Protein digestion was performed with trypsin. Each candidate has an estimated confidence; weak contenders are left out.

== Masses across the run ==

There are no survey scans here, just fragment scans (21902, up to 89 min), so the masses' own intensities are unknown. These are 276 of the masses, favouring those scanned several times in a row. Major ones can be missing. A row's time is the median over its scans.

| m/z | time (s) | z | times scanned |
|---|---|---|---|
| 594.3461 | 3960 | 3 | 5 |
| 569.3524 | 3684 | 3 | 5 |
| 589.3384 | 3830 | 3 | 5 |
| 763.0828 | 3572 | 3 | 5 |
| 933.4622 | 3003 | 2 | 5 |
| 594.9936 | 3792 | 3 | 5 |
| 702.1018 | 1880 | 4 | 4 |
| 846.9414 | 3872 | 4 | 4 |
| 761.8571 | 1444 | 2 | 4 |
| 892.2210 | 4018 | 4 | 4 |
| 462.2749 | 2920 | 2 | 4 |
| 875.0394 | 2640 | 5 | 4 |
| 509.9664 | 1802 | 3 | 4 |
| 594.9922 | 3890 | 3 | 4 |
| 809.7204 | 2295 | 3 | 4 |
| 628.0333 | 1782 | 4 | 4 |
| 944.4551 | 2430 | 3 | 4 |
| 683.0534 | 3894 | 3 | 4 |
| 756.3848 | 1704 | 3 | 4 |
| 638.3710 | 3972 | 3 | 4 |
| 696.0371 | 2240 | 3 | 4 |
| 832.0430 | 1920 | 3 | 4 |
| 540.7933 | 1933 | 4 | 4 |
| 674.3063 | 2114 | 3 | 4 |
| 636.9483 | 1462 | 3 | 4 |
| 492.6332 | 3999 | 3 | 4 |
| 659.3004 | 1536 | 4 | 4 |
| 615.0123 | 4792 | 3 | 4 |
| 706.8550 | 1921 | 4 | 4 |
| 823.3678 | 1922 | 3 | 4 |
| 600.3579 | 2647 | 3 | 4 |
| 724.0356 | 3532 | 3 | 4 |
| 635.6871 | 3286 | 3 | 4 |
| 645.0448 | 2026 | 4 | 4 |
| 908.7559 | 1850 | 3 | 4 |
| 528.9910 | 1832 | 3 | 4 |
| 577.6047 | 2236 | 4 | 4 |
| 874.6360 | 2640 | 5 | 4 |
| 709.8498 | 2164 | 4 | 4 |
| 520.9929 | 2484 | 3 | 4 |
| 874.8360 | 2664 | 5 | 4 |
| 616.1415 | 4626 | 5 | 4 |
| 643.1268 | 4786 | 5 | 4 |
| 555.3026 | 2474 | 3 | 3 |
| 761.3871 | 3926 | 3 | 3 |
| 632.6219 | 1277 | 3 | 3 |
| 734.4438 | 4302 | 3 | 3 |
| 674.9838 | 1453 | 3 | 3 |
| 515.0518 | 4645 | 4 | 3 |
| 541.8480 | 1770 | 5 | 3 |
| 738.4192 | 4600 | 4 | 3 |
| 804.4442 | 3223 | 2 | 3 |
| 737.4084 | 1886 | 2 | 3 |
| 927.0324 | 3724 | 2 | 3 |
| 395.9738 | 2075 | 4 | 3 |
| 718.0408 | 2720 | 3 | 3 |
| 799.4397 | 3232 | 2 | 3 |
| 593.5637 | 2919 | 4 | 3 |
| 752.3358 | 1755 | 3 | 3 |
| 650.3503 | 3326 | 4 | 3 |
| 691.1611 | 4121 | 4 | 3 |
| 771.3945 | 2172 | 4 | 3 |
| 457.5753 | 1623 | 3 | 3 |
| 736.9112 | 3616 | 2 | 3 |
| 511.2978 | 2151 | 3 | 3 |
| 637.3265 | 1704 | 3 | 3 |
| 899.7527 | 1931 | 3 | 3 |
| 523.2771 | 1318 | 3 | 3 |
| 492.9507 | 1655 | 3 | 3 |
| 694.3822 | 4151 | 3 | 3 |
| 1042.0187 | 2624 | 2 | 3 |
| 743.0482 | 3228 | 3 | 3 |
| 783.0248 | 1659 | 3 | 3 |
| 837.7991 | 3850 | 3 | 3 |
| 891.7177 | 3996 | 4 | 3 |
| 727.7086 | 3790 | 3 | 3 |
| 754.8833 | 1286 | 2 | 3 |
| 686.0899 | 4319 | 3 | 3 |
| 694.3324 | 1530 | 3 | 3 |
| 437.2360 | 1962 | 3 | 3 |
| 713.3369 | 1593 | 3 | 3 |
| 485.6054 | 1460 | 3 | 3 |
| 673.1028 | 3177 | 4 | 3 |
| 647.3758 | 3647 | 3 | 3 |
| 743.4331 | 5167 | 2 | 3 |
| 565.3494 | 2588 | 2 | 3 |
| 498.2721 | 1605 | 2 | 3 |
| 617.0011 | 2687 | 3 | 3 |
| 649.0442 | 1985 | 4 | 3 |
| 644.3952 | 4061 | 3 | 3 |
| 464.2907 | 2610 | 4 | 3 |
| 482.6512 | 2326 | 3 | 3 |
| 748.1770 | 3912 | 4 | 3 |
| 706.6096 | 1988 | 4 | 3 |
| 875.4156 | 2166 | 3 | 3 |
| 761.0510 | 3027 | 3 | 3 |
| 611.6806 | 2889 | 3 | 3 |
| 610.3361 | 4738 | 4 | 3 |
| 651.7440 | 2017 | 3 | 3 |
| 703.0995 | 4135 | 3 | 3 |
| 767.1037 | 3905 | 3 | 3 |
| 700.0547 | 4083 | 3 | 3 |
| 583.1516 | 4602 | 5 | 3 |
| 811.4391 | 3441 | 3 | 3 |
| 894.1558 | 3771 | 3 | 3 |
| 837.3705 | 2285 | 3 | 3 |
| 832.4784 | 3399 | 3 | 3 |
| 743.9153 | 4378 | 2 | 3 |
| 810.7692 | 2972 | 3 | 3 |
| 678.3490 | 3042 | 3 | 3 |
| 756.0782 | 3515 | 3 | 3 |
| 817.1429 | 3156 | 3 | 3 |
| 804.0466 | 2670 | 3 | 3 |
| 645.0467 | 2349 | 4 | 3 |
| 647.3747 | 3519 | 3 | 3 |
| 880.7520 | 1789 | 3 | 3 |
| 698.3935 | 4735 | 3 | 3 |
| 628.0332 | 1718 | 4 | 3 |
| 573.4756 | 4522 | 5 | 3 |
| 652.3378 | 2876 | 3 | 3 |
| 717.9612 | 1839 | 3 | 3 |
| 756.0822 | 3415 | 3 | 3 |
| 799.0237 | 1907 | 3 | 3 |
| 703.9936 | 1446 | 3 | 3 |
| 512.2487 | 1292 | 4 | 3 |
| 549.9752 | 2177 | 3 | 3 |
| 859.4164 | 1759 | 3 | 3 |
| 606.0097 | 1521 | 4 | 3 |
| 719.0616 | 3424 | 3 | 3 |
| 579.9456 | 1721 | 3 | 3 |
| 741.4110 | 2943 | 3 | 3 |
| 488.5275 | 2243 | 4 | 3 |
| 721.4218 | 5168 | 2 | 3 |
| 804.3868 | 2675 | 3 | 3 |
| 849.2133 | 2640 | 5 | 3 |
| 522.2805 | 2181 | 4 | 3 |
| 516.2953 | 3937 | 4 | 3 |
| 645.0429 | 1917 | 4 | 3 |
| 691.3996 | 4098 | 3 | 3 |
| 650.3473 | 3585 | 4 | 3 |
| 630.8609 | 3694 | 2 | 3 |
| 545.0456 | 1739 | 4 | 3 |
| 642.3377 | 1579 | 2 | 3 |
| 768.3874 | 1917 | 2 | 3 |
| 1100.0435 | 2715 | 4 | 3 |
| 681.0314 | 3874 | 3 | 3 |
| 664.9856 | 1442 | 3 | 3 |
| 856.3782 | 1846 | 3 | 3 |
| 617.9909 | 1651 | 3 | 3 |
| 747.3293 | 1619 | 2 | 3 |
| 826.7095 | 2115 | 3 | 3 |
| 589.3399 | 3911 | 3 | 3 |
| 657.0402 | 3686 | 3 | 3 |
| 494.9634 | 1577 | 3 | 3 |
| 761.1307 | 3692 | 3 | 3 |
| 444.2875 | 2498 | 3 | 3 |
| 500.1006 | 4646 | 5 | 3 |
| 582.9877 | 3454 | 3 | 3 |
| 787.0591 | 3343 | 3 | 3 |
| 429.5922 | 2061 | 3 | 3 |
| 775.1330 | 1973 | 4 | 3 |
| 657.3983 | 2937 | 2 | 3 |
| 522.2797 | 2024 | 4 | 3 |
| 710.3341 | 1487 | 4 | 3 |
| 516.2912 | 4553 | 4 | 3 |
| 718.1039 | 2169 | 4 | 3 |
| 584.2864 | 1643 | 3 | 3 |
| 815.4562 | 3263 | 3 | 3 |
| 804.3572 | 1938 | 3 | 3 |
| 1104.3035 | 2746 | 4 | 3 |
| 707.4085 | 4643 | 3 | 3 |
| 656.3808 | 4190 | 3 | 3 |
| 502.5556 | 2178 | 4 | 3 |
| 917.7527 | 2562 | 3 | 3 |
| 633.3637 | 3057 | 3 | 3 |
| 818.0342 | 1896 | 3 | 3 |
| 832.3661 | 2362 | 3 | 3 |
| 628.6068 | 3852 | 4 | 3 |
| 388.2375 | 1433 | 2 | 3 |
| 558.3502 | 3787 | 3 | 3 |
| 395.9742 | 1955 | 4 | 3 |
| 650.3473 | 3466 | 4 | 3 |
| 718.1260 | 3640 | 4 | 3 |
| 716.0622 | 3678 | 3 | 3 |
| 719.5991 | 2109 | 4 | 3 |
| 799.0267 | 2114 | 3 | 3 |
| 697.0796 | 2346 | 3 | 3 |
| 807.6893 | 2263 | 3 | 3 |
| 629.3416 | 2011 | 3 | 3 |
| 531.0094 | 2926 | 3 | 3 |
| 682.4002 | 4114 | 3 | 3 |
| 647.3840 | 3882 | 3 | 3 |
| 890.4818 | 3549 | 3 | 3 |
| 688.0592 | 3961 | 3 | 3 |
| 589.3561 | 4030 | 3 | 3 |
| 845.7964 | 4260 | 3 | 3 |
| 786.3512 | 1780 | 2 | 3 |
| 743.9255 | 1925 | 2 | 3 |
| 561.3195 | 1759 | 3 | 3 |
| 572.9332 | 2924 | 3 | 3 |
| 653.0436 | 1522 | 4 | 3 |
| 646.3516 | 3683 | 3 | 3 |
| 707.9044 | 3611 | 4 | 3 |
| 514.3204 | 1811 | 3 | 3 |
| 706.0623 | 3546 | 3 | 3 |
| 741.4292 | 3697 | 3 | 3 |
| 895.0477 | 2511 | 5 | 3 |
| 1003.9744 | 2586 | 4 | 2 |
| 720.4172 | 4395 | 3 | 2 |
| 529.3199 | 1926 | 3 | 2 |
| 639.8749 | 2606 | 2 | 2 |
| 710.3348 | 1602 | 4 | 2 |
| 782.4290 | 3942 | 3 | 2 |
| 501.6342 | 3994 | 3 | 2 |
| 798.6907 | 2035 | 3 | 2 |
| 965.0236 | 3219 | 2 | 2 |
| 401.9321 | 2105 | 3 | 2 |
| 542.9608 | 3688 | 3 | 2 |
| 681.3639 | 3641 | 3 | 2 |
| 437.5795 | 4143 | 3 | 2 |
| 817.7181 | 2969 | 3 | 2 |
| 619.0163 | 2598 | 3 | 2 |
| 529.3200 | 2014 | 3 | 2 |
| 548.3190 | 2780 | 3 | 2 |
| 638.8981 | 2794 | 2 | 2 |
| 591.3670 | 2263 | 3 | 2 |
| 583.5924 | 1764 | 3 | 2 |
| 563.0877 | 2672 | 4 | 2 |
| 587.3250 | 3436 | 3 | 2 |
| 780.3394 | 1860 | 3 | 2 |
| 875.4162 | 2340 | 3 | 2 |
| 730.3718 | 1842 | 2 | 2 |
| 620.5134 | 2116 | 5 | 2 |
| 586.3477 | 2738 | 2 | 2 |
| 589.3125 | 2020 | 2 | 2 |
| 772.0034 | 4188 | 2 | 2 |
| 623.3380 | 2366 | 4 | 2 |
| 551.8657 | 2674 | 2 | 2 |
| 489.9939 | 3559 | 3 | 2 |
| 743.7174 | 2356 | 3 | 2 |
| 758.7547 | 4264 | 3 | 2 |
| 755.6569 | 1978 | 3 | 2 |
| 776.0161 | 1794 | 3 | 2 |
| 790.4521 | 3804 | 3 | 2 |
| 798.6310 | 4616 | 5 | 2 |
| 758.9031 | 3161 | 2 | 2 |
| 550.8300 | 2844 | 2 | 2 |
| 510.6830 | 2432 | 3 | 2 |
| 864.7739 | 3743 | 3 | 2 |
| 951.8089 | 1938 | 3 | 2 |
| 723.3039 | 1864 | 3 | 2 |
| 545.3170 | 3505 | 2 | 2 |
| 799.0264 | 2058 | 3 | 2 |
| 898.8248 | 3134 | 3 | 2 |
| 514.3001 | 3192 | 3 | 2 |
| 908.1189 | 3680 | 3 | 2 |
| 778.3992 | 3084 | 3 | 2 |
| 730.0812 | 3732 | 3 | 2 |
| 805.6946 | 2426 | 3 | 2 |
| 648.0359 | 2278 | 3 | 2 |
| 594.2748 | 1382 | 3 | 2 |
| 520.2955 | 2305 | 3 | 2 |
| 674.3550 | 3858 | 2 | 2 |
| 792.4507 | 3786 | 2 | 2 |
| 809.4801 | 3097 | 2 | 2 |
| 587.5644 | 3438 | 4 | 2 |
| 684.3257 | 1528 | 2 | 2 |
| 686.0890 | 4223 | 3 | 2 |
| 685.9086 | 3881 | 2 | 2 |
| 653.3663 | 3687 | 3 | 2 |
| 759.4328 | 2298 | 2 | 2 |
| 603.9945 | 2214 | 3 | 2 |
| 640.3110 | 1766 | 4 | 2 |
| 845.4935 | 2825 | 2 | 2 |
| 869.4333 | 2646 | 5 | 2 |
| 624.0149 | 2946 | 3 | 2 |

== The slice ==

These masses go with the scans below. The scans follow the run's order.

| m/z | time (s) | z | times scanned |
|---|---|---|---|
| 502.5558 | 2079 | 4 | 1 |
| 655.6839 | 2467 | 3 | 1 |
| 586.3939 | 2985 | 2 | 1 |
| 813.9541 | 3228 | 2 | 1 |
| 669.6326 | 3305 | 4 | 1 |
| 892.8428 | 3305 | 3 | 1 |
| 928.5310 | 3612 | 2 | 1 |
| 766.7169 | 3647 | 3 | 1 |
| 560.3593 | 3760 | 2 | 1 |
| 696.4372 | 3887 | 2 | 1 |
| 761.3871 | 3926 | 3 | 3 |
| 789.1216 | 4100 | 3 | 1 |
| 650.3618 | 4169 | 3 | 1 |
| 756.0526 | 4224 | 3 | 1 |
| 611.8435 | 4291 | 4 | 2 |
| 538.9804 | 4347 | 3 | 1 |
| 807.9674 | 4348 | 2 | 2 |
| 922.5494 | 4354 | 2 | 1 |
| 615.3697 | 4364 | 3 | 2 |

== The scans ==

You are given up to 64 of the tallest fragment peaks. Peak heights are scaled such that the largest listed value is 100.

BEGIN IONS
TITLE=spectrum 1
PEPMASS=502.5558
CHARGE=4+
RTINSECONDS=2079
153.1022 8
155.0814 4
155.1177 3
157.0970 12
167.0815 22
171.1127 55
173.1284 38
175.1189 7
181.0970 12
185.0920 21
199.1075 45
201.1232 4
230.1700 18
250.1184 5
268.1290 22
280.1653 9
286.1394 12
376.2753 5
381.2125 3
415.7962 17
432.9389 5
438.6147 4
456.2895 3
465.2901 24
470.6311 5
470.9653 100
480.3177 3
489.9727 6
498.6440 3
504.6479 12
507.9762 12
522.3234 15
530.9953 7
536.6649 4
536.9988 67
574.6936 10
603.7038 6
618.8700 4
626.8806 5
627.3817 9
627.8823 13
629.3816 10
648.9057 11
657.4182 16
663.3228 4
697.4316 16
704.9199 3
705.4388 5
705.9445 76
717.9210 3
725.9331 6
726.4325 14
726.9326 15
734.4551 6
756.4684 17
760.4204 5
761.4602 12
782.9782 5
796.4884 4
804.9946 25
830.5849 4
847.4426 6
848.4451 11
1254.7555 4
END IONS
Assigned peaks: no assignments
Assignment: no peptide assigned

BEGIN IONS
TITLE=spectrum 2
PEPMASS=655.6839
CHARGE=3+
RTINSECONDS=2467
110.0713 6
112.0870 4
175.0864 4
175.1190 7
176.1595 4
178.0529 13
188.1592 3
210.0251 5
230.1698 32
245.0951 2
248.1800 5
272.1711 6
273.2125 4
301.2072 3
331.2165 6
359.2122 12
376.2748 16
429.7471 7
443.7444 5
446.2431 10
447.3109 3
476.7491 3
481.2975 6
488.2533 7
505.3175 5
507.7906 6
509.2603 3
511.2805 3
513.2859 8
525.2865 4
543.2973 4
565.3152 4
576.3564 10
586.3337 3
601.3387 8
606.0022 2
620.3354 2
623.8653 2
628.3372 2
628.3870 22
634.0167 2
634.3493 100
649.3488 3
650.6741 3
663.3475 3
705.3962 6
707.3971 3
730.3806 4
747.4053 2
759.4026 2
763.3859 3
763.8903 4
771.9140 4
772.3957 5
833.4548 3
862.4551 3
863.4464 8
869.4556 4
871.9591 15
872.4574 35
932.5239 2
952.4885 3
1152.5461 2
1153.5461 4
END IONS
Assigned peaks: [(376.2748, "y1"), (505.3175, "y2"), (576.3564, "y3"), (705.3962, "y4"), (833.4548, "y5"), (932.5239, "y6"), (359.2122, "b1"), (488.2533, "b2"), (601.3387, "b3"), (730.3806, "b4"), (443.7444, "b5++"), (869.4556, "b5-NH3"), (331.2165, "a1"), (634.3493, "precursor-CH4SO+++"), (112.0870, "R-NH3 immonium"), (230.1698, "intact tag")]
Assignment: (tmt)-EEIERM(ox)VQEAEK(tmt) (very high)

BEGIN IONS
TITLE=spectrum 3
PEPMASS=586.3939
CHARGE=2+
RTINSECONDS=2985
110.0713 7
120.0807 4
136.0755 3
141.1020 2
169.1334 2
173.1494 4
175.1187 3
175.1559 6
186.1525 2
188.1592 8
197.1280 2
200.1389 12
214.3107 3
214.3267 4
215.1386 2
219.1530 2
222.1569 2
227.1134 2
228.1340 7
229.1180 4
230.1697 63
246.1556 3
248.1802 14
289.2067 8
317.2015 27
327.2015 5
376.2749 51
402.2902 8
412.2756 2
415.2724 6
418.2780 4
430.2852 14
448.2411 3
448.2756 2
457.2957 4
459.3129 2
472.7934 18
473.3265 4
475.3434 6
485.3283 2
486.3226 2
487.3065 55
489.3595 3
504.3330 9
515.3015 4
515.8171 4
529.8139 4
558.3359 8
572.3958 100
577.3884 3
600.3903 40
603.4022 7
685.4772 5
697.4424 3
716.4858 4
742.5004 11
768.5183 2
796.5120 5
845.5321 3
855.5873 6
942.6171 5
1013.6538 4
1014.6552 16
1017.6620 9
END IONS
Assigned peaks: [(376.2749, "y1"), (475.3434, "y2"), (572.3958, "y3"), (685.4772, "y4"), (742.5004, "y5"), (855.5873, "y6"), (317.2015, "b1"), (430.2852, "b2"), (487.3065, "b3"), (600.3903, "b4"), (697.4424, "b5"), (796.5120, "b6"), (412.2756, "b2-H2O"), (289.2067, "a1"), (402.2902, "a2"), (459.3129, "a3"), (768.5183, "a6"), (577.3884, "precursor-H2O++"), (169.1334, "internal-PV-CO"), (197.1280, "internal-PV"), (230.1697, "intact tag")]
Assignment: (tmt)-SLGLPVK(tmt) (very high)

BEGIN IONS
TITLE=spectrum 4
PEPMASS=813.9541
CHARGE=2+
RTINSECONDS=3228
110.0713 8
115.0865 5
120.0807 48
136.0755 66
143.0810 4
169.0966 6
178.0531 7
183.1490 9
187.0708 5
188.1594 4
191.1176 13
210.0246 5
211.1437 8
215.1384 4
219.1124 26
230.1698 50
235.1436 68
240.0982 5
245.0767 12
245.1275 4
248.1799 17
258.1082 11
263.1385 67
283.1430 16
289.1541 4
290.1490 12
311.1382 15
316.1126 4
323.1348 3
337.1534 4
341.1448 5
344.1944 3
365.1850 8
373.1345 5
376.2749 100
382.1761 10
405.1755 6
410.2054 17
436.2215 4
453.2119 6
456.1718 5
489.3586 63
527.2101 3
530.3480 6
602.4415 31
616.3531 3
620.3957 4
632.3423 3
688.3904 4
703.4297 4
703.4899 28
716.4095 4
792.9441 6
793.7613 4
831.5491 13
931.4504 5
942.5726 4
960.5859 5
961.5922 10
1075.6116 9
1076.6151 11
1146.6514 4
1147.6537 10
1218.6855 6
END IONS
Assigned peaks: [(376.2749, "y1"), (489.3586, "y2"), (602.4415, "y3"), (703.4899, "y4"), (831.5491, "y5"), (960.5859, "y6"), (1075.6116, "y7"), (1146.6514, "y8"), (263.1385, "b2"), (410.2054, "b3"), (942.5726, "y6-H2O"), (245.1275, "b2-H2O"), (235.1436, "a2"), (115.0865, "internal-AA-CO"), (143.0810, "internal-AA"), (187.0708, "internal-AD"), (191.1176, "internal-FA-CO"), (215.1384, "internal-TL"), (219.1124, "internal-FA"), (240.0982, "internal-EQ-H2O"), (245.0767, "internal-DE"), (258.1082, "internal-EQ"), (283.1430, "internal-YF-CO"), (290.1490, "internal-FAA"), (311.1382, "internal-YF"), (316.1126, "internal-ADE"), (373.1345, "internal-DEQ"), (382.1761, "internal-YFA"), (405.1755, "internal-FAAD"), (453.2119, "internal-YFAA"), (120.0807, "F immonium"), (136.0755, "Y immonium"), (230.1698, "intact tag"), (1076.6151, "y7 isotope")]
Assignment: VYFAADEQTLLK(tmt) (very high)

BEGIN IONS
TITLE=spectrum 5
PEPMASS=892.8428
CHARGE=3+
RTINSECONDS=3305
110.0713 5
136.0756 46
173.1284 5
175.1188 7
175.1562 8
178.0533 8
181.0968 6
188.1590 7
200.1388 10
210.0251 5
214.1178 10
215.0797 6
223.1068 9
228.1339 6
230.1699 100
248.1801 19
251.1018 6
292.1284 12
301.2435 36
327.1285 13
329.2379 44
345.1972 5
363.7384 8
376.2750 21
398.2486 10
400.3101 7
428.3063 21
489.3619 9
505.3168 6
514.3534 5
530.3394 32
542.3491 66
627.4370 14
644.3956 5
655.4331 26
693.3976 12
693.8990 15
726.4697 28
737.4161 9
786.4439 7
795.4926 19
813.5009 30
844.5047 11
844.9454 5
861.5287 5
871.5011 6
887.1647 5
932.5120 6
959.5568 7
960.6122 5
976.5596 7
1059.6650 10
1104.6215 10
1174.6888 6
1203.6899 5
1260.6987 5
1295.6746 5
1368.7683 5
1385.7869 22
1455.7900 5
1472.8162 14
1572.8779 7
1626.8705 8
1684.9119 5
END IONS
Assigned peaks: [(376.2750, "y1"), (505.3168, "y2"), (861.5287, "y5"), (960.6122, "y6"), (1059.6650, "y7"), (530.3394, "y7++"), (1174.6888, "y8"), (1385.7869, "y10"), (693.3976, "y10++"), (1472.8162, "y11"), (786.4439, "y12++"), (329.2379, "b1"), (428.3063, "b2"), (542.3491, "b3"), (655.4331, "b4"), (726.4697, "b5"), (813.5009, "b6"), (976.5596, "b7"), (1104.6215, "b8"), (1203.6899, "b9"), (644.3956, "y3-NH3"), (844.5047, "y5-NH3"), (1368.7683, "y10-NH3"), (1455.7900, "y11-NH3"), (795.4926, "b6-H2O"), (301.2435, "a1"), (400.3101, "a2"), (514.3534, "a3"), (627.4370, "a4"), (200.1388, "internal-NI-CO"), (214.1178, "internal-VN"), (223.1068, "internal-SY-CO"), (228.1339, "internal-NI"), (251.1018, "internal-SY"), (292.1284, "internal-YQ"), (327.1285, "internal-PND"), (136.0756, "Y immonium"), (230.1699, "intact tag"), (693.8990, "y10++ isotope")]
Assignment: (tmt)-VVNIASYQVSPNDVVSIREK(tmt) via the M+1 peak (very high)

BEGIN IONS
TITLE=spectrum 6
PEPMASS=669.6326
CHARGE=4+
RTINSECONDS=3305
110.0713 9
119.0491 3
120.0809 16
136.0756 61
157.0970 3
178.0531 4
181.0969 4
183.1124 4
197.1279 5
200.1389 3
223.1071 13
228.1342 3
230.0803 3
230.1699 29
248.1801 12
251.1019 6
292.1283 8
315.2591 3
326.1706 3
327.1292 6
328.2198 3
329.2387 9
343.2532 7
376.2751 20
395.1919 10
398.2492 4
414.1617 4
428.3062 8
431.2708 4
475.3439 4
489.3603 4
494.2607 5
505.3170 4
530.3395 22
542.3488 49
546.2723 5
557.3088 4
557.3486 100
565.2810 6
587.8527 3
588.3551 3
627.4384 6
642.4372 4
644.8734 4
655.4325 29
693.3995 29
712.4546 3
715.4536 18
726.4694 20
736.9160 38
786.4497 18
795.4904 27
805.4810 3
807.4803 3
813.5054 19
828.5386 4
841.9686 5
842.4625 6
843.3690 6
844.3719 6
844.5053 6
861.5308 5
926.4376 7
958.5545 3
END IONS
Assigned peaks: [(376.2751, "y1"), (505.3170, "y2"), (861.5308, "y5"), (431.2708, "y5++"), (530.3395, "y7++"), (587.8527, "y8++"), (644.8734, "y9++"), (693.3995, "y10++"), (736.9160, "y11++"), (786.4497, "y12++"), (329.2387, "b1"), (428.3062, "b2"), (542.3488, "b3"), (655.4325, "b4"), (726.4694, "b5"), (813.5054, "b6"), (844.5053, "y5-NH3"), (841.9686, "y13-NH3++"), (795.4904, "b6-H2O"), (958.5545, "b7-H2O"), (627.4384, "a4"), (200.1389, "internal-NI-CO"), (223.1071, "internal-SY-CO"), (228.1342, "internal-NI"), (251.1019, "internal-SY"), (292.1283, "internal-YQ"), (327.1292, "internal-PND"), (414.1617, "internal-SPND"), (136.0756, "Y immonium"), (230.1699, "intact tag"), (588.3551, "y8++ isotope")]
Assignment: (tmt)-VVNIASYQVSPNDVVSIREK(tmt) (very high)

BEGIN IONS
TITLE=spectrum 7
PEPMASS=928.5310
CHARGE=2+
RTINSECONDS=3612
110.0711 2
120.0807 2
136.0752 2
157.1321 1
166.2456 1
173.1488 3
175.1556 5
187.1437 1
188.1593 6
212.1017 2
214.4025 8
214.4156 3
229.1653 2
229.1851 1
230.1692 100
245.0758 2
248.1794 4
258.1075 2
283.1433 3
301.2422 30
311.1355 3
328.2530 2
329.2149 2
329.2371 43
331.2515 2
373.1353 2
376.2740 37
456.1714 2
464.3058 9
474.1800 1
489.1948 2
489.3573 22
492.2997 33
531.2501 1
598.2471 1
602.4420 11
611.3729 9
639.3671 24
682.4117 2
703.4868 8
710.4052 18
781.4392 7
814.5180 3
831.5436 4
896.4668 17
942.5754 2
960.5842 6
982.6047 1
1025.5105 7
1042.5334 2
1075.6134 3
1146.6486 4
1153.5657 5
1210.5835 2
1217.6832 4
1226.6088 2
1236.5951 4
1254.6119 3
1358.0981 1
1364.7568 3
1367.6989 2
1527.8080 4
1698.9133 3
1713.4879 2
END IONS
Against scan 4, the neutral mass is about 229.15 Da heavier. Recurring here: scan 4's y1, y2, y3, y4, y5, y6, y7 and y8. Moved by the same mass: that scan's b2 to 492.2997, b3 to 639.3671.
Assigned peaks: [(376.2740, "y1"), (489.3573, "y2"), (602.4420, "y3"), (703.4868, "y4"), (831.5436, "y5"), (960.5842, "y6"), (1075.6134, "y7"), (1146.6486, "y8"), (1217.6832, "y9"), (1364.7568, "y10"), (1527.8080, "y11"), (329.2371, "b1"), (492.2997, "b2"), (639.3671, "b3"), (710.4052, "b4"), (781.4392, "b5"), (896.4668, "b6"), (1025.5105, "b7"), (1153.5657, "b8"), (1254.6119, "b9"), (1367.6989, "b10"), (814.5180, "y5-NH3"), (942.5754, "y6-H2O"), (1236.5951, "b9-H2O"), (301.2422, "a1"), (464.3058, "a2"), (611.3729, "a3"), (682.4117, "a4"), (245.0758, "internal-DE"), (258.1075, "internal-EQ"), (283.1433, "internal-YF-CO"), (311.1355, "internal-YF"), (373.1353, "internal-DEQ"), (474.1800, "internal-DEQT"), (120.0807, "F immonium"), (136.0752, "Y immonium"), (230.1692, "intact tag")]
Assignment: (tmt)-VYFAADEQTLLK(tmt) (very high)

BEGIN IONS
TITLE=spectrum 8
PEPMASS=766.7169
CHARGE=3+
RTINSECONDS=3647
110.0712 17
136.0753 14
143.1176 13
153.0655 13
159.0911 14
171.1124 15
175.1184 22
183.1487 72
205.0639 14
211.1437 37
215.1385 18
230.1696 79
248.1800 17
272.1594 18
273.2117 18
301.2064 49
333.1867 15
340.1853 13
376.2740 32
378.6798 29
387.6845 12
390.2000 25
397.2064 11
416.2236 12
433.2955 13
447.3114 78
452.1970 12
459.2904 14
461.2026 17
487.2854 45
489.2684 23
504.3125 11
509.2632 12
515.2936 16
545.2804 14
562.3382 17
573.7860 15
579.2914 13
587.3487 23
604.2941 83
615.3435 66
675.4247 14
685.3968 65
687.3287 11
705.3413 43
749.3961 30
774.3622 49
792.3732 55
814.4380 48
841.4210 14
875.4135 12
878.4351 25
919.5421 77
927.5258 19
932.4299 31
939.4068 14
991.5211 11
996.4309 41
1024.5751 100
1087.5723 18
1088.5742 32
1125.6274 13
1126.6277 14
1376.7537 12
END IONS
Assigned peaks: [(175.1184, "y1"), (333.1867, "y3"), (579.2914, "y5"), (749.3961, "y7"), (878.4351, "y8"), (991.5211, "y9"), (1088.5742, "y10"), (390.2000, "b1"), (489.2684, "b2"), (604.2941, "b3"), (705.3413, "b4"), (792.3732, "b5"), (939.4068, "b6"), (996.4309, "b7"), (416.2236, "y4-CH4SO"), (515.2936, "y5-CH4SO"), (685.3968, "y7-CH4SO"), (814.4380, "y8-CH4SO"), (927.5258, "y9-CH4SO"), (1024.5751, "y10-CH4SO"), (1125.6274, "y11-CH4SO"), (687.3287, "b4-H2O"), (774.3622, "b5-H2O"), (875.4135, "b6-CH4SO"), (932.4299, "b7-CH4SO"), (272.1594, "internal-GLT"), (340.1853, "internal-PLE"), (397.2064, "internal-PLEG"), (230.1696, "intact tag"), (1126.6277, "y11-CH4SO isotope")]
Assignment: (tmt)-C(cam)VDTSM(ox)GLTPLEGLVM(ox)GTR (very high)
Probable second peptide in the scan: (tmt)-AWQPFLDAK(tmt) (2+), giving y1 376.2740, y2 447.3114, b2 487.2854, y3 562.3382, b3 615.3435, y4 675.4247, y6 919.5421, b7 1087.5723

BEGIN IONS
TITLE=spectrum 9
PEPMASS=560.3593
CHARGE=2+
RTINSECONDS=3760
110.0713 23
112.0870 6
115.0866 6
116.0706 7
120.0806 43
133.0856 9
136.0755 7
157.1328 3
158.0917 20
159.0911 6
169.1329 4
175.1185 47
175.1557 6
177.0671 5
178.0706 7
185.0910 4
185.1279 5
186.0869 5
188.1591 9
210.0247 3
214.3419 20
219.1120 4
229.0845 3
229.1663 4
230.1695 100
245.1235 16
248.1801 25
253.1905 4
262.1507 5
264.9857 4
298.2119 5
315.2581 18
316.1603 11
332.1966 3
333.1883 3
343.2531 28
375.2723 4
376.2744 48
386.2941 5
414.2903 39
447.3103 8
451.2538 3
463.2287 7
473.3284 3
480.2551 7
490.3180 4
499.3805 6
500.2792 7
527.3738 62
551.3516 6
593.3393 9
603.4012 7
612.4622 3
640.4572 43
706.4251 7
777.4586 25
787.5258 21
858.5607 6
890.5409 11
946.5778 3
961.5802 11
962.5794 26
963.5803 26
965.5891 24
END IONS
Assigned peaks: [(175.1185, "y1"), (262.1507, "y2"), (333.1883, "y3"), (480.2551, "y4"), (593.3393, "y5"), (706.4251, "y6"), (777.4586, "y7"), (343.2531, "b1"), (414.2903, "b2"), (527.3738, "b3"), (640.4572, "b4"), (787.5258, "b5"), (858.5607, "b6"), (158.0917, "y1-NH3"), (245.1235, "y2-NH3"), (316.1603, "y3-NH3"), (463.2287, "y4-NH3"), (315.2581, "a1"), (386.2941, "a2"), (499.3805, "a3"), (612.4622, "a4"), (551.3516, "precursor-H2O++"), (157.1328, "internal-AI-CO"), (185.1279, "internal-AI"), (219.1120, "internal-FA"), (298.2119, "internal-AII"), (332.1966, "internal-IFA"), (112.0870, "R-NH3 immonium"), (120.0806, "F immonium"), (230.1695, "intact tag")]
Assignment: (tmt)-LAIIFASR (moderate); or (tmt)-LAILFASR (very low)
Mass alone cannot separate the I and L versions.

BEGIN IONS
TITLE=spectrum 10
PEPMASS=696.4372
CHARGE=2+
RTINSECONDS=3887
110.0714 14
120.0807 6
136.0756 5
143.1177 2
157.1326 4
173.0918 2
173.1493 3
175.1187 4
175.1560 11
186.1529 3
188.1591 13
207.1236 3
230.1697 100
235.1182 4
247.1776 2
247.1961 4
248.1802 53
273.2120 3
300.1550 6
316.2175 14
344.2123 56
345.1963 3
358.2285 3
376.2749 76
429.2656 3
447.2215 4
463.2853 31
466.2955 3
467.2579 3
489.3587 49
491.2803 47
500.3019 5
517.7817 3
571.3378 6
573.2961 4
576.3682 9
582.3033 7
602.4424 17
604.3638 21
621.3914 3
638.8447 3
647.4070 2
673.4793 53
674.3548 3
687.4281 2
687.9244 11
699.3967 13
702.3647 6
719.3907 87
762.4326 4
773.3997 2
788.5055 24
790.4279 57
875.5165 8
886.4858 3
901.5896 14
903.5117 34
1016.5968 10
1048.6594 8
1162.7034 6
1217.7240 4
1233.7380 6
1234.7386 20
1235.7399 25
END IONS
Assigned peaks: [(376.2749, "y1"), (489.3587, "y2"), (602.4424, "y3"), (673.4793, "y4"), (788.5055, "y5"), (901.5896, "y6"), (1048.6594, "y7"), (344.2123, "b1"), (491.2803, "b2"), (604.3638, "b3"), (719.3907, "b4"), (790.4279, "b5"), (903.5117, "b6"), (1016.5968, "b7"), (702.3647, "b4-NH3"), (773.3997, "b5-NH3"), (886.4858, "b6-NH3"), (316.2175, "a1"), (463.2853, "a2"), (576.3682, "a3"), (762.4326, "a5"), (875.5165, "a6"), (687.4281, "precursor-H2O++"), (687.9244, "precursor-NH3++"), (300.1550, "internal-IDA"), (447.2215, "internal-FIDA"), (120.0807, "F immonium"), (230.1697, "intact tag")]
Assignment: (tmt)-NFIDAIIK(tmt) (very high)

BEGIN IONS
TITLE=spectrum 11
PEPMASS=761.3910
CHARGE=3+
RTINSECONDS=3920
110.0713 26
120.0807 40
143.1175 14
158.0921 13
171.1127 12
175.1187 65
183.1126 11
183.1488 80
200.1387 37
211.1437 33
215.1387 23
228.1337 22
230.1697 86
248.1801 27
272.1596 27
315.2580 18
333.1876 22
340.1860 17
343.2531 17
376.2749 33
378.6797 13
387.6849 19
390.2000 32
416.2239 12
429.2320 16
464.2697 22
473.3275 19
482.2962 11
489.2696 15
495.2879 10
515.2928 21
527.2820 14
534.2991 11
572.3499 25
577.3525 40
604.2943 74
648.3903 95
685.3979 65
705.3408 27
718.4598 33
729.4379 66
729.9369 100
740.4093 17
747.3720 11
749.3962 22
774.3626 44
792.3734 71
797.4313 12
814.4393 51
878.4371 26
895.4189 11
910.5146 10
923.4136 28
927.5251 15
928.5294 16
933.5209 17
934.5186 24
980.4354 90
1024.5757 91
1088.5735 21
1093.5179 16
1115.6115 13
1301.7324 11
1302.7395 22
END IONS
Compared with scan 8, this peptide measures about 15.98 Da lighter. Recurring here: that scan's b3, b4, b5, y1, y3, y7, y8 and y10. Moved by the same mass: that scan's b6 to 923.4136, b7 to 980.4354.
Assigned peaks: [(175.1187, "y1"), (333.1876, "y3"), (749.3962, "y7"), (878.4371, "y8"), (1088.5735, "y10"), (390.2000, "b1"), (489.2696, "b2"), (604.2943, "b3"), (705.3408, "b4"), (792.3734, "b5"), (923.4136, "b6"), (980.4354, "b7"), (1093.5179, "b8"), (158.0921, "y1-NH3"), (416.2239, "y4-CH4SO"), (515.2928, "y5-CH4SO"), (685.3979, "y7-CH4SO"), (814.4393, "y8-CH4SO"), (927.5251, "y9-CH4SO"), (1024.5757, "y10-CH4SO"), (774.3626, "b5-H2O"), (895.4189, "a6"), (272.1596, "internal-GLT"), (340.1860, "internal-PLE"), (230.1697, "intact tag"), (928.5294, "y9-CH4SO isotope")]
Assignment: (tmt)-C(cam)VDTSMGLTPLEGLVM(ox)GTR (high)

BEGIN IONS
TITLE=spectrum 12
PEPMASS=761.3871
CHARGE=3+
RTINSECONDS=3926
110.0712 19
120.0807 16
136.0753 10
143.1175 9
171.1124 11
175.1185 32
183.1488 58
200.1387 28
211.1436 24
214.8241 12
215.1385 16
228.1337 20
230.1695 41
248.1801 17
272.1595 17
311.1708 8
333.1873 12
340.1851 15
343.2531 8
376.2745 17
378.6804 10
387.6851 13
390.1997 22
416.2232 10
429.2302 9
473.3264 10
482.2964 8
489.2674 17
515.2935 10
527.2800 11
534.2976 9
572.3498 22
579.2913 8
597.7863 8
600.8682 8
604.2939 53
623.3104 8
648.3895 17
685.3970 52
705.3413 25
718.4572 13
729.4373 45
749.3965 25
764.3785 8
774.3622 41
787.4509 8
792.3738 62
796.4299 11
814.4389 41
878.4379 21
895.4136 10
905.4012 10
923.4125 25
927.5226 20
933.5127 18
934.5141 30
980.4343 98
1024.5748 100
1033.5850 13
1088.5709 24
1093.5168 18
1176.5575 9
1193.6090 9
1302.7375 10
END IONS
Same precursor as scan 11 and at about the same time. Shared peaks include that scan's b6, b7, b8, y1, y3, y7, y8 and y10.
Assigned peaks: [(175.1185, "y1"), (333.1873, "y3"), (579.2913, "y5"), (749.3965, "y7"), (878.4379, "y8"), (1088.5709, "y10"), (390.1997, "b1"), (489.2674, "b2"), (604.2939, "b3"), (705.3413, "b4"), (792.3738, "b5"), (923.4125, "b6"), (980.4343, "b7"), (1093.5168, "b8"), (416.2232, "y4-CH4SO"), (515.2935, "y5-CH4SO"), (685.3970, "y7-CH4SO"), (814.4389, "y8-CH4SO"), (927.5226, "y9-CH4SO"), (1024.5748, "y10-CH4SO"), (774.3622, "b5-H2O"), (905.4012, "b6-H2O"), (1176.5575, "b9-H2O"), (764.3785, "a5"), (895.4136, "a6"), (272.1595, "internal-GLT"), (340.1851, "internal-PLE"), (230.1695, "intact tag")]
Assignment: (tmt)-C(cam)VDTSMGLTPLEGLVM(ox)GTR (very high)

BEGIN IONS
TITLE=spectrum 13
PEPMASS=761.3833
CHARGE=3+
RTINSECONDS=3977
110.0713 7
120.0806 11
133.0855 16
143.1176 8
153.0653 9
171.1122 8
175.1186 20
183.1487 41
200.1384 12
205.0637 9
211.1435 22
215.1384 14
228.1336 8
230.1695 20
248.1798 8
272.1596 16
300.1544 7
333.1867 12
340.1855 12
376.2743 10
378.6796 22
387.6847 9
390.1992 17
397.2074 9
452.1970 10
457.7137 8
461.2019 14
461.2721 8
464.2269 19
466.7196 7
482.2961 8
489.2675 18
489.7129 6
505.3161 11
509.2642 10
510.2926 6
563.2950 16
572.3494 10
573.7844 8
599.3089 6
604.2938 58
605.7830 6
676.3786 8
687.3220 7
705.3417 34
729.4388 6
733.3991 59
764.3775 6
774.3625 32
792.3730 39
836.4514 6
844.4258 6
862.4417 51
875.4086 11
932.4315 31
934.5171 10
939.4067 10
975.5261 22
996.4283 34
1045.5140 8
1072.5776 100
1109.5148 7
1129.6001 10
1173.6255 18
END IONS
The same precursor as scan 12. A modification may sit on another residue here, which would move the fragments between the two sites. The peaks in common include that scan's b1, b2, b3, b4, b5, y1 and y3.
Assigned peaks: [(175.1186, "y1"), (333.1867, "y3"), (464.2269, "y4"), (563.2950, "y5"), (676.3786, "y6"), (733.3991, "y7"), (862.4417, "y8"), (975.5261, "y9"), (1072.5776, "y10"), (1173.6255, "y11"), (390.1992, "b1"), (489.2675, "b2"), (604.2938, "b3"), (705.3417, "b4"), (792.3730, "b5"), (939.4067, "b6"), (996.4283, "b7"), (1109.5148, "b8"), (844.4258, "y8-H2O"), (774.3625, "b5-H2O"), (875.4086, "b6-CH4SO"), (932.4315, "b7-CH4SO"), (1045.5140, "b8-CH4SO"), (461.2721, "a2"), (764.3775, "a5"), (143.1176, "internal-GL-CO"), (171.1122, "internal-GL"), (183.1487, "internal-PL-CO"), (205.0637, "internal-M(ox)G"), (211.1435, "internal-PL"), (215.1384, "internal-LT"), (272.1596, "internal-GLT"), (300.1544, "internal-LEG"), (340.1855, "internal-PLE"), (397.2074, "internal-PLEG"), (510.2926, "internal-PLEGL"), (230.1695, "intact tag")]
Assignment: (tmt)-C(cam)VDTSM(ox)GLTPLEGLVMGTR (very high)

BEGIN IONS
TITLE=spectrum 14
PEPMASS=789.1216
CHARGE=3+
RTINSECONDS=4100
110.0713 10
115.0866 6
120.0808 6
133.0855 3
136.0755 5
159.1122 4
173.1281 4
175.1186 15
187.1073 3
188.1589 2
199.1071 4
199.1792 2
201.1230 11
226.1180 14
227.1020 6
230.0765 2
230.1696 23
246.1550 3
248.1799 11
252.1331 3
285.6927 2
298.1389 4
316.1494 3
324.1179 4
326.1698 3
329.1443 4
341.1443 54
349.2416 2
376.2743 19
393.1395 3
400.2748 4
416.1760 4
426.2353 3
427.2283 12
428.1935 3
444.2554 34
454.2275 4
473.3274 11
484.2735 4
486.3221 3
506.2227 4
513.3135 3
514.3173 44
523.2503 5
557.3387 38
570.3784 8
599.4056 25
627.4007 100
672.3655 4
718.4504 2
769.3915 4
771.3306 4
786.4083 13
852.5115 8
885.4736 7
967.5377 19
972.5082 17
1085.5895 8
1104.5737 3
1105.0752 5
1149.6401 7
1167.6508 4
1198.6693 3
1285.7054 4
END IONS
Assigned peaks: [(175.1186, "y1"), (246.1550, "y2"), (444.2554, "y4"), (557.3387, "y5"), (672.3655, "y6"), (786.4083, "y7"), (885.4736, "y8"), (972.5082, "y9"), (1085.5895, "y10"), (1198.6693, "y11"), (1285.7054, "y12"), (400.2748, "b2"), (514.3173, "b3"), (627.4007, "b4"), (852.5115, "b6"), (967.5377, "b7"), (1167.6508, "b9"), (427.2283, "y4-NH3"), (1149.6401, "b9-H2O"), (486.3221, "a3"), (599.4056, "a4"), (159.1122, "internal-SV-CO"), (173.1281, "internal-IS-CO"), (187.1073, "internal-SV"), (199.1071, "internal-PT"), (201.1230, "internal-IS"), (226.1180, "internal-PQ"), (230.0765, "internal-ND"), (298.1389, "internal-DIS-H2O"), (316.1494, "internal-DIS"), (326.1698, "internal-DIP"), (329.1443, "internal-VND"), (341.1443, "internal-PQD"), (416.1760, "internal-SVND"), (454.2275, "internal-IPQD"), (230.1696, "intact tag")]
Assignment: (tmt)-GLNIPQDISLISVNDIPTAR (high)

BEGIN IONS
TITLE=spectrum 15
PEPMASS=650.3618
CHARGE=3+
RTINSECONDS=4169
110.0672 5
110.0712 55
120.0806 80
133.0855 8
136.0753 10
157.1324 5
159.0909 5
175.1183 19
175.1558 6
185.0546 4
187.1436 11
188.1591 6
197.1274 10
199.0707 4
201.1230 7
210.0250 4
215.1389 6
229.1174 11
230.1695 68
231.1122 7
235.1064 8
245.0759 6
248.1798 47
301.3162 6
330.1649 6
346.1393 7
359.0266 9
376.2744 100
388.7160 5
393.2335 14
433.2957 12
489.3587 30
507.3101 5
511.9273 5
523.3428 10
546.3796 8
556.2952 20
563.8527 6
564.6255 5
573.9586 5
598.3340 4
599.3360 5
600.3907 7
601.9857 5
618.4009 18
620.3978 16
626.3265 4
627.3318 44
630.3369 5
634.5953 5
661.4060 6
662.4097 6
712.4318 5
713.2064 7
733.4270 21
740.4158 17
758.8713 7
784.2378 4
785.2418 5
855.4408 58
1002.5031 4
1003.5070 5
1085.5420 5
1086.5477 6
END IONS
Assigned peaks: [(376.2744, "y1"), (489.3587, "y2"), (618.4009, "y3"), (733.4270, "y4"), (393.2335, "b1"), (556.2952, "b2"), (627.3318, "b3"), (740.4158, "b4"), (855.4408, "b5"), (1002.5031, "b6"), (600.3907, "y3-H2O"), (1085.5420, "b7-H2O"), (599.3360, "a3"), (187.1436, "internal-TL-CO"), (197.1274, "internal-TL-H2O"), (201.1230, "internal-ID-CO"), (215.1389, "internal-TL"), (229.1174, "internal-ID"), (235.1064, "internal-YA"), (245.0759, "internal-DE"), (330.1649, "internal-TLD"), (120.0806, "F immonium"), (136.0753, "Y immonium"), (230.1695, "intact tag")]
Assignment: (tmt)-YYAIDFTLDEIK(tmt) (very high)

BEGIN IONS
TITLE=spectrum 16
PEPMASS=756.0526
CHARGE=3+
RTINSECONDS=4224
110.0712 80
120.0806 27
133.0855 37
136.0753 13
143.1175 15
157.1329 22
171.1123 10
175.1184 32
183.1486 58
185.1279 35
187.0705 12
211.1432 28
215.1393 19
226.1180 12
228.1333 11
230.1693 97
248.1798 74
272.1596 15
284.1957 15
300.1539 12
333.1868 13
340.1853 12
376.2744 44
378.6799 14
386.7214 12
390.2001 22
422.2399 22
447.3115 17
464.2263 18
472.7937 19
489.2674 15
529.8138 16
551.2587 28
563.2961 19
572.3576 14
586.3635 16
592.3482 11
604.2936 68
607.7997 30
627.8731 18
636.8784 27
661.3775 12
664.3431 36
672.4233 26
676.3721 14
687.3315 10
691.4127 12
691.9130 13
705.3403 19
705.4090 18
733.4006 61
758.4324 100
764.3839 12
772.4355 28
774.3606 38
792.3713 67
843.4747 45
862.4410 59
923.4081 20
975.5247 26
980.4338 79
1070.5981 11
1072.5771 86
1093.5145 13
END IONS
Compared with scan 13, this peptide measures about 15.99 Da lighter. Shared peaks include that scan's y3, y4, y5, y6, y7, y8, y9 and y10. Moved by the same mass: that scan's b6 to 923.4081, b7 to 980.4338, b8 to 1093.5145.
Assigned peaks: [(175.1184, "y1"), (333.1868, "y3"), (464.2263, "y4"), (563.2961, "y5"), (676.3721, "y6"), (733.4006, "y7"), (862.4410, "y8"), (975.5247, "y9"), (1072.5771, "y10"), (390.2001, "b1"), (489.2674, "b2"), (604.2936, "b3"), (705.3403, "b4"), (792.3713, "b5"), (923.4081, "b6"), (980.4338, "b7"), (1093.5145, "b8"), (687.3315, "b4-H2O"), (774.3606, "b5-H2O"), (272.1596, "internal-GLT"), (300.1539, "internal-LEG"), (340.1853, "internal-PLE"), (230.1693, "intact tag")]
Assignment: (tmt)-C(cam)VDTSMGLTPLEGLVMGTR (very high)

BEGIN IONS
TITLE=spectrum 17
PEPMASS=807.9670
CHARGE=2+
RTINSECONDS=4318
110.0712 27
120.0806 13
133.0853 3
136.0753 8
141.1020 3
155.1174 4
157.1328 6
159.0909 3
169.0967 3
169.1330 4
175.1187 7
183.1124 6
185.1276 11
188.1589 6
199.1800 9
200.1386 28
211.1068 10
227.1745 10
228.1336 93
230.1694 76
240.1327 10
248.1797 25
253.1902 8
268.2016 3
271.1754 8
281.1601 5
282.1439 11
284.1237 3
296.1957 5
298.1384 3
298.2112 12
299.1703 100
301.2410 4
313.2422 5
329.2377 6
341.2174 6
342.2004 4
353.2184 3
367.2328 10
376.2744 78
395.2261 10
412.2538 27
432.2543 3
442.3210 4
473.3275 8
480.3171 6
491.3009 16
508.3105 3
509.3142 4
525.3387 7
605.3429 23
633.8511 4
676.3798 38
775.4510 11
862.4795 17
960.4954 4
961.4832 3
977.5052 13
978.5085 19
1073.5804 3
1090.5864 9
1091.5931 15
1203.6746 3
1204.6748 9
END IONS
Assigned peaks: [(376.2744, "y1"), (491.3009, "y2"), (605.3429, "y3"), (676.3798, "y4"), (775.4510, "y5"), (862.4795, "y6"), (977.5052, "y7"), (1090.5864, "y8"), (1203.6746, "y9"), (228.1336, "b2"), (299.1703, "b3"), (412.2538, "b4"), (525.3387, "b5"), (211.1068, "b2-NH3"), (281.1601, "b3-H2O"), (282.1439, "b3-NH3"), (395.2261, "b4-NH3"), (508.3105, "b5-NH3"), (200.1386, "a2"), (271.1754, "a3"), (157.1328, "internal-LA-CO"), (185.1276, "internal-LA"), (199.1800, "internal-LL-CO"), (227.1745, "internal-LL"), (298.2112, "internal-LAL"), (342.2004, "internal-LLD"), (230.1694, "intact tag")]
Assignment: NLALLLDSVANDK(tmt) (very high)

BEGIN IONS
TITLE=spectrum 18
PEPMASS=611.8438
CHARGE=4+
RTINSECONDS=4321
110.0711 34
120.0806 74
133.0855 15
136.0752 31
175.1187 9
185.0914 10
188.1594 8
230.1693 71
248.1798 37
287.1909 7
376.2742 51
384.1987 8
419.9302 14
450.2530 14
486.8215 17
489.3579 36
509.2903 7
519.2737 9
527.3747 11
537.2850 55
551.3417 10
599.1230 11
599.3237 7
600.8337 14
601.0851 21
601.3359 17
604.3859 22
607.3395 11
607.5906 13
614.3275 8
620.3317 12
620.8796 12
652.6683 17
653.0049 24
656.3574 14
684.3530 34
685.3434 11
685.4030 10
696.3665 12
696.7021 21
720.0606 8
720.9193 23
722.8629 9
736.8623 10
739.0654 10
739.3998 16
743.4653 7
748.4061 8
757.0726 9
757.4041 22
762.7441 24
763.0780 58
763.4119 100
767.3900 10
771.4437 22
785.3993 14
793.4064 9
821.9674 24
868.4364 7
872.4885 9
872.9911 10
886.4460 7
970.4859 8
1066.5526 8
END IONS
Assigned peaks: [(376.2742, "y1"), (489.3579, "y2"), (604.3859, "y3"), (486.8215, "y6++"), (551.3417, "y7++"), (419.9302, "y8+++"), (720.0606, "y16+++"), (287.1909, "b1"), (450.2530, "b2"), (537.2850, "b3"), (684.3530, "b4"), (785.3993, "b5"), (886.4460, "b6"), (736.8623, "b11++"), (793.4064, "b12++"), (614.3275, "b14+++"), (652.6683, "b15+++"), (743.4653, "y4-NH3"), (620.8796, "y8-NH3++"), (685.4030, "y9-NH3++"), (720.9193, "y10-NH3++"), (771.4437, "y11-NH3++"), (821.9674, "y12-NH3++"), (872.4885, "y13-NH3++"), (519.2737, "b3-H2O"), (767.3900, "b5-H2O"), (868.4364, "b6-H2O"), (509.2903, "a3"), (656.3574, "a4"), (757.4041, "a5"), (607.3395, "precursor-H2O++++"), (607.5906, "precursor-NH3++++"), (120.0806, "F immonium"), (136.0752, "Y immonium"), (230.1693, "intact tag"), (653.0049, "b15+++ isotope"), (872.9911, "y13-NH3++ isotope")]
Assignment: (tmt)-GYSFTTTAEREIVRDIK(tmt) (very high)

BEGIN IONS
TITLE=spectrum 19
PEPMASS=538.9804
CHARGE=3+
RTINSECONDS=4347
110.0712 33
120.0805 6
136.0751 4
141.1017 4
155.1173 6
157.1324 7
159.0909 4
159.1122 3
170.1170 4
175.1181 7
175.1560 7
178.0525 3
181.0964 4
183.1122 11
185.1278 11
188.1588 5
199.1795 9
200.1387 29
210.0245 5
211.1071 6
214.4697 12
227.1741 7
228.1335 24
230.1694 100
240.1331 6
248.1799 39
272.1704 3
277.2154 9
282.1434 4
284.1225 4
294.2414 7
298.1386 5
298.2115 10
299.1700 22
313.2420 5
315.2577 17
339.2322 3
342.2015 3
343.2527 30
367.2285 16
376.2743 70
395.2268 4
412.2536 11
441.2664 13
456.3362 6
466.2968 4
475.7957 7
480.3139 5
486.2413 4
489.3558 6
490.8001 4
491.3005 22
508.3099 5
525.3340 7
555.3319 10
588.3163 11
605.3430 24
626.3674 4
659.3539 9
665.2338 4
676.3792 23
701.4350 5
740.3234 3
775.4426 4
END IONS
The same neutral mass as scan 17, in a different charge state and at about the same time. The peaks in common include scan 17's b3, b4, b5, y1, y2, y3, y4 and y5.
Assigned peaks: [(376.2743, "y1"), (491.3005, "y2"), (605.3430, "y3"), (676.3792, "y4"), (775.4426, "y5"), (228.1335, "b2"), (299.1700, "b3"), (412.2536, "b4"), (525.3340, "b5"), (588.3163, "y3-NH3"), (659.3539, "y4-NH3"), (211.1071, "b2-NH3"), (282.1434, "b3-NH3"), (395.2268, "b4-NH3"), (508.3099, "b5-NH3"), (200.1387, "a2"), (298.2115, "internal-LAL"), (342.2015, "internal-LLD"), (230.1694, "intact tag")]
Assignment: NLALLLDSVANDK(tmt) (very high)

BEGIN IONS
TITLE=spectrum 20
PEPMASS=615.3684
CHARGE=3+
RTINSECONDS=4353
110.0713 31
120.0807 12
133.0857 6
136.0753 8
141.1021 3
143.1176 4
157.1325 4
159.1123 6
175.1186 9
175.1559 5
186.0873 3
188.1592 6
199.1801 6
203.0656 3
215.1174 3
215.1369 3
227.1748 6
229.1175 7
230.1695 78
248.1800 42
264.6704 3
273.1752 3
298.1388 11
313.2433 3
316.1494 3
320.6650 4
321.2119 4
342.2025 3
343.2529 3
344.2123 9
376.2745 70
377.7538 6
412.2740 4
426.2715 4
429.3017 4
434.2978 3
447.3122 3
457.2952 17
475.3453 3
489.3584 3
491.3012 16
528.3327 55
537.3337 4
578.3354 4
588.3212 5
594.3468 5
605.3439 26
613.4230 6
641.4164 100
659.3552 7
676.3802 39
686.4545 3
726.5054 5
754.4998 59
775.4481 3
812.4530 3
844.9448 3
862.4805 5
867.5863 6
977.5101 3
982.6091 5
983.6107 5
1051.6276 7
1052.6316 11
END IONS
Compared with scan 17, this peptide measures about 229.16 Da heavier. Shared peaks include that scan's y1, y2, y3, y4, y5, y6 and y7. Shifted by that mass: scan 17's b2 to 457.2952, b3 to 528.3327, b4 to 641.4164, b5 to 754.4998.
Assigned peaks: [(376.2745, "y1"), (491.3012, "y2"), (605.3439, "y3"), (676.3802, "y4"), (775.4481, "y5"), (862.4805, "y6"), (977.5101, "y7"), (344.2123, "b1"), (457.2952, "b2"), (528.3327, "b3"), (641.4164, "b4"), (754.4998, "b5"), (867.5863, "b6"), (982.6091, "b7"), (588.3212, "y3-NH3"), (659.3552, "y4-NH3"), (1051.6276, "b8-H2O"), (429.3017, "a2"), (613.4230, "a4"), (726.5054, "a5"), (186.0873, "internal-AN"), (199.1801, "internal-LL-CO"), (203.0656, "internal-DS"), (227.1748, "internal-LL"), (229.1175, "internal-LD"), (298.1388, "internal-LDS-H2O"), (316.1494, "internal-LDS"), (342.2025, "internal-LLD"), (230.1695, "intact tag"), (983.6107, "b7 isotope")]
Assignment: (tmt)-NLALLLDSVANDK(tmt) (very high)

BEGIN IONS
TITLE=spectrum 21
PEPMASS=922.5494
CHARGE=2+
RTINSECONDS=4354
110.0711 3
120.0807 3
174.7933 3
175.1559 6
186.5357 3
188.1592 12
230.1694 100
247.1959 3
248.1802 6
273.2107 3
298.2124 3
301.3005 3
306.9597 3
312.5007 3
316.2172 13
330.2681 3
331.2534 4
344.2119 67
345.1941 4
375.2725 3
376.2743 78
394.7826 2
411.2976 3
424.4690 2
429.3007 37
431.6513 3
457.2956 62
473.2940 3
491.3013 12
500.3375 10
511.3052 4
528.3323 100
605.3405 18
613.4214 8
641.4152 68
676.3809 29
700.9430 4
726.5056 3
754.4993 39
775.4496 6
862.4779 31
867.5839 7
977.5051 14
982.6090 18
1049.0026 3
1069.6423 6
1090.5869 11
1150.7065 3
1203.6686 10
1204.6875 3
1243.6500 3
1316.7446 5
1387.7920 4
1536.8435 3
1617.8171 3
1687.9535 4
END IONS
Same neutral mass as scan 20, at another charge and at about the same time. The peaks in common include that scan's b7, y1, y2, y3, y4, y5, y6 and y7.
Assigned peaks: [(376.2743, "y1"), (491.3013, "y2"), (605.3405, "y3"), (676.3809, "y4"), (775.4496, "y5"), (862.4779, "y6"), (977.5051, "y7"), (1090.5869, "y8"), (1203.6686, "y9"), (1387.7920, "y11"), (344.2119, "b1"), (457.2956, "b2"), (528.3323, "b3"), (641.4152, "b4"), (754.4993, "b5"), (867.5839, "b6"), (982.6090, "b7"), (1069.6423, "b8"), (473.2940, "y2-H2O"), (511.3052, "b3-NH3"), (1150.7065, "b9-H2O"), (316.2172, "a1"), (429.3007, "a2"), (500.3375, "a3"), (613.4214, "a4"), (726.5056, "a5"), (298.2124, "internal-LAL"), (411.2976, "internal-LALL"), (230.1694, "intact tag")]
Assignment: (tmt)-NLALLLDSVANDK(tmt) (very high)

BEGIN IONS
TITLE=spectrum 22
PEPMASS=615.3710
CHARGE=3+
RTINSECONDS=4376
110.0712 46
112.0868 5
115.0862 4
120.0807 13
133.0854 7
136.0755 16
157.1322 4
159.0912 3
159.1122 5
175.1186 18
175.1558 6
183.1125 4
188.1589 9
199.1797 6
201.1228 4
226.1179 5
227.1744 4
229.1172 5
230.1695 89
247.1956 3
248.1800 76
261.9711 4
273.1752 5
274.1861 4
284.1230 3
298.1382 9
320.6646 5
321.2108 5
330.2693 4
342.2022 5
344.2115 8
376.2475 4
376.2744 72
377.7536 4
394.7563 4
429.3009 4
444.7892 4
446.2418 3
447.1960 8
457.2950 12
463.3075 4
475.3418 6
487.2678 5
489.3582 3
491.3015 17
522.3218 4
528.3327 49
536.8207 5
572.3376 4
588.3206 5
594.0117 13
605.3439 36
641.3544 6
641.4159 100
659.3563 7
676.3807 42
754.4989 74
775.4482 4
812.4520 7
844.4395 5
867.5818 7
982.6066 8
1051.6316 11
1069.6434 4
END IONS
Same neutral mass as scan 21, in a different charge state and at about the same time. Recurring here: that scan's b6, b7, b8, y1, y2, y3, y4 and y5.
Assigned peaks: [(376.2744, "y1"), (491.3015, "y2"), (605.3439, "y3"), (676.3807, "y4"), (775.4482, "y5"), (344.2115, "b1"), (457.2950, "b2"), (528.3327, "b3"), (641.4159, "b4"), (754.4989, "b5"), (867.5818, "b6"), (982.6066, "b7"), (1069.6434, "b8"), (588.3206, "y3-NH3"), (659.3563, "y4-NH3"), (1051.6316, "b8-H2O"), (429.3009, "a2"), (199.1797, "internal-LL-CO"), (201.1228, "internal-LD-CO"), (227.1744, "internal-LL"), (229.1172, "internal-LD"), (342.2022, "internal-LLD"), (230.1695, "intact tag")]
Assignment: (tmt)-NLALLLDSVANDK(tmt) (very high)

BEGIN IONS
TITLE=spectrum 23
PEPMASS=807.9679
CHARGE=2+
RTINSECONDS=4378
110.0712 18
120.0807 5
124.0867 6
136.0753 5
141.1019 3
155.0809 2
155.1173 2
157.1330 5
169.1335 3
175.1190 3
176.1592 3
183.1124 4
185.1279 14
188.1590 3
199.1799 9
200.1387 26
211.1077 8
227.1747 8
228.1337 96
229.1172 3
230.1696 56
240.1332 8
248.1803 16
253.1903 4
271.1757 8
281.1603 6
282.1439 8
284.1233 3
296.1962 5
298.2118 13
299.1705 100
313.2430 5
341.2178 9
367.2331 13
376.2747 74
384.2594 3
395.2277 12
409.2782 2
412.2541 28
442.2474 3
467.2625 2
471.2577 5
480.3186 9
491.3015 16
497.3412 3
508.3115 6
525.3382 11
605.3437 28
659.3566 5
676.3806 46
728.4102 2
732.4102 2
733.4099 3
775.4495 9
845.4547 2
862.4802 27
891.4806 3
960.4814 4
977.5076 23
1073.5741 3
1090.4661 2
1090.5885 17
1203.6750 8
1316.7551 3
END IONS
The same precursor as scan 17. Recurring here: scan 17's y2, y3, y4, y5, y6, y7, y8 and y9.
Assigned peaks: [(376.2747, "y1"), (491.3015, "y2"), (605.3437, "y3"), (676.3806, "y4"), (775.4495, "y5"), (862.4802, "y6"), (977.5076, "y7"), (1090.5885, "y8"), (1203.6750, "y9"), (1316.7551, "y10"), (228.1337, "b2"), (299.1705, "b3"), (412.2541, "b4"), (525.3382, "b5"), (659.3566, "y4-NH3"), (845.4547, "y6-NH3"), (960.4814, "y7-NH3"), (1073.5741, "y8-NH3"), (211.1077, "b2-NH3"), (281.1603, "b3-H2O"), (282.1439, "b3-NH3"), (395.2277, "b4-NH3"), (508.3115, "b5-NH3"), (200.1387, "a2"), (271.1757, "a3"), (384.2594, "a4"), (497.3412, "a5"), (157.1330, "internal-LA-CO"), (185.1279, "internal-LA"), (199.1799, "internal-LL-CO"), (227.1747, "internal-LL"), (229.1172, "internal-LD"), (298.2118, "internal-LAL"), (230.1696, "intact tag")]
Assignment: NLALLLDSVANDK(tmt) (very high)

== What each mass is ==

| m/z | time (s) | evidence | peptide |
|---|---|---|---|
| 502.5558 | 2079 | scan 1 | no label |
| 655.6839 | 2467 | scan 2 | (tmt)-EEIERM(ox)VQEAEK(tmt) |
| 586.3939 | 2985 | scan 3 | (tmt)-SLGLPVK(tmt) |
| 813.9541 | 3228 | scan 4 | VYFAADEQTLLK(tmt) |
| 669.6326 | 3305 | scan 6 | (tmt)-VVNIASYQVSPNDVVSIREK(tmt) |
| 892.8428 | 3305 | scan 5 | (tmt)-VVNIASYQVSPNDVVSIREK(tmt) via the M+1 peak |
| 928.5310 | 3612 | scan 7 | (tmt)-VYFAADEQTLLK(tmt) |
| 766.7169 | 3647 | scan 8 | (tmt)-C(cam)VDTSM(ox)GLTPLEGLVM(ox)GTR |
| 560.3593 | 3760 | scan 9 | (tmt)-LAIIFASR (I or L uncertain) |
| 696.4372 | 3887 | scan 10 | (tmt)-NFIDAIIK(tmt) |
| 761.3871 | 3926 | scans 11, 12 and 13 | (tmt)-C(cam)VDTSM(ox)GLTPLEGLVMGTR |
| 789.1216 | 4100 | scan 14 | (tmt)-GLNIPQDISLISVNDIPTAR |
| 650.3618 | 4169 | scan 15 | (tmt)-YYAIDFTLDEIK(tmt) |
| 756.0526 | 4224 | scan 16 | (tmt)-C(cam)VDTSMGLTPLEGLVMGTR |
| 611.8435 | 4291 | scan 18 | (tmt)-GYSFTTTAEREIVRDIK(tmt) |
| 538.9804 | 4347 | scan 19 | NLALLLDSVANDK(tmt) |
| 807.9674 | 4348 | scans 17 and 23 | NLALLLDSVANDK(tmt) |
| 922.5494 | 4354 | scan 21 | (tmt)-NLALLLDSVANDK(tmt) |
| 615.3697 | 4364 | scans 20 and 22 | (tmt)-NLALLLDSVANDK(tmt) |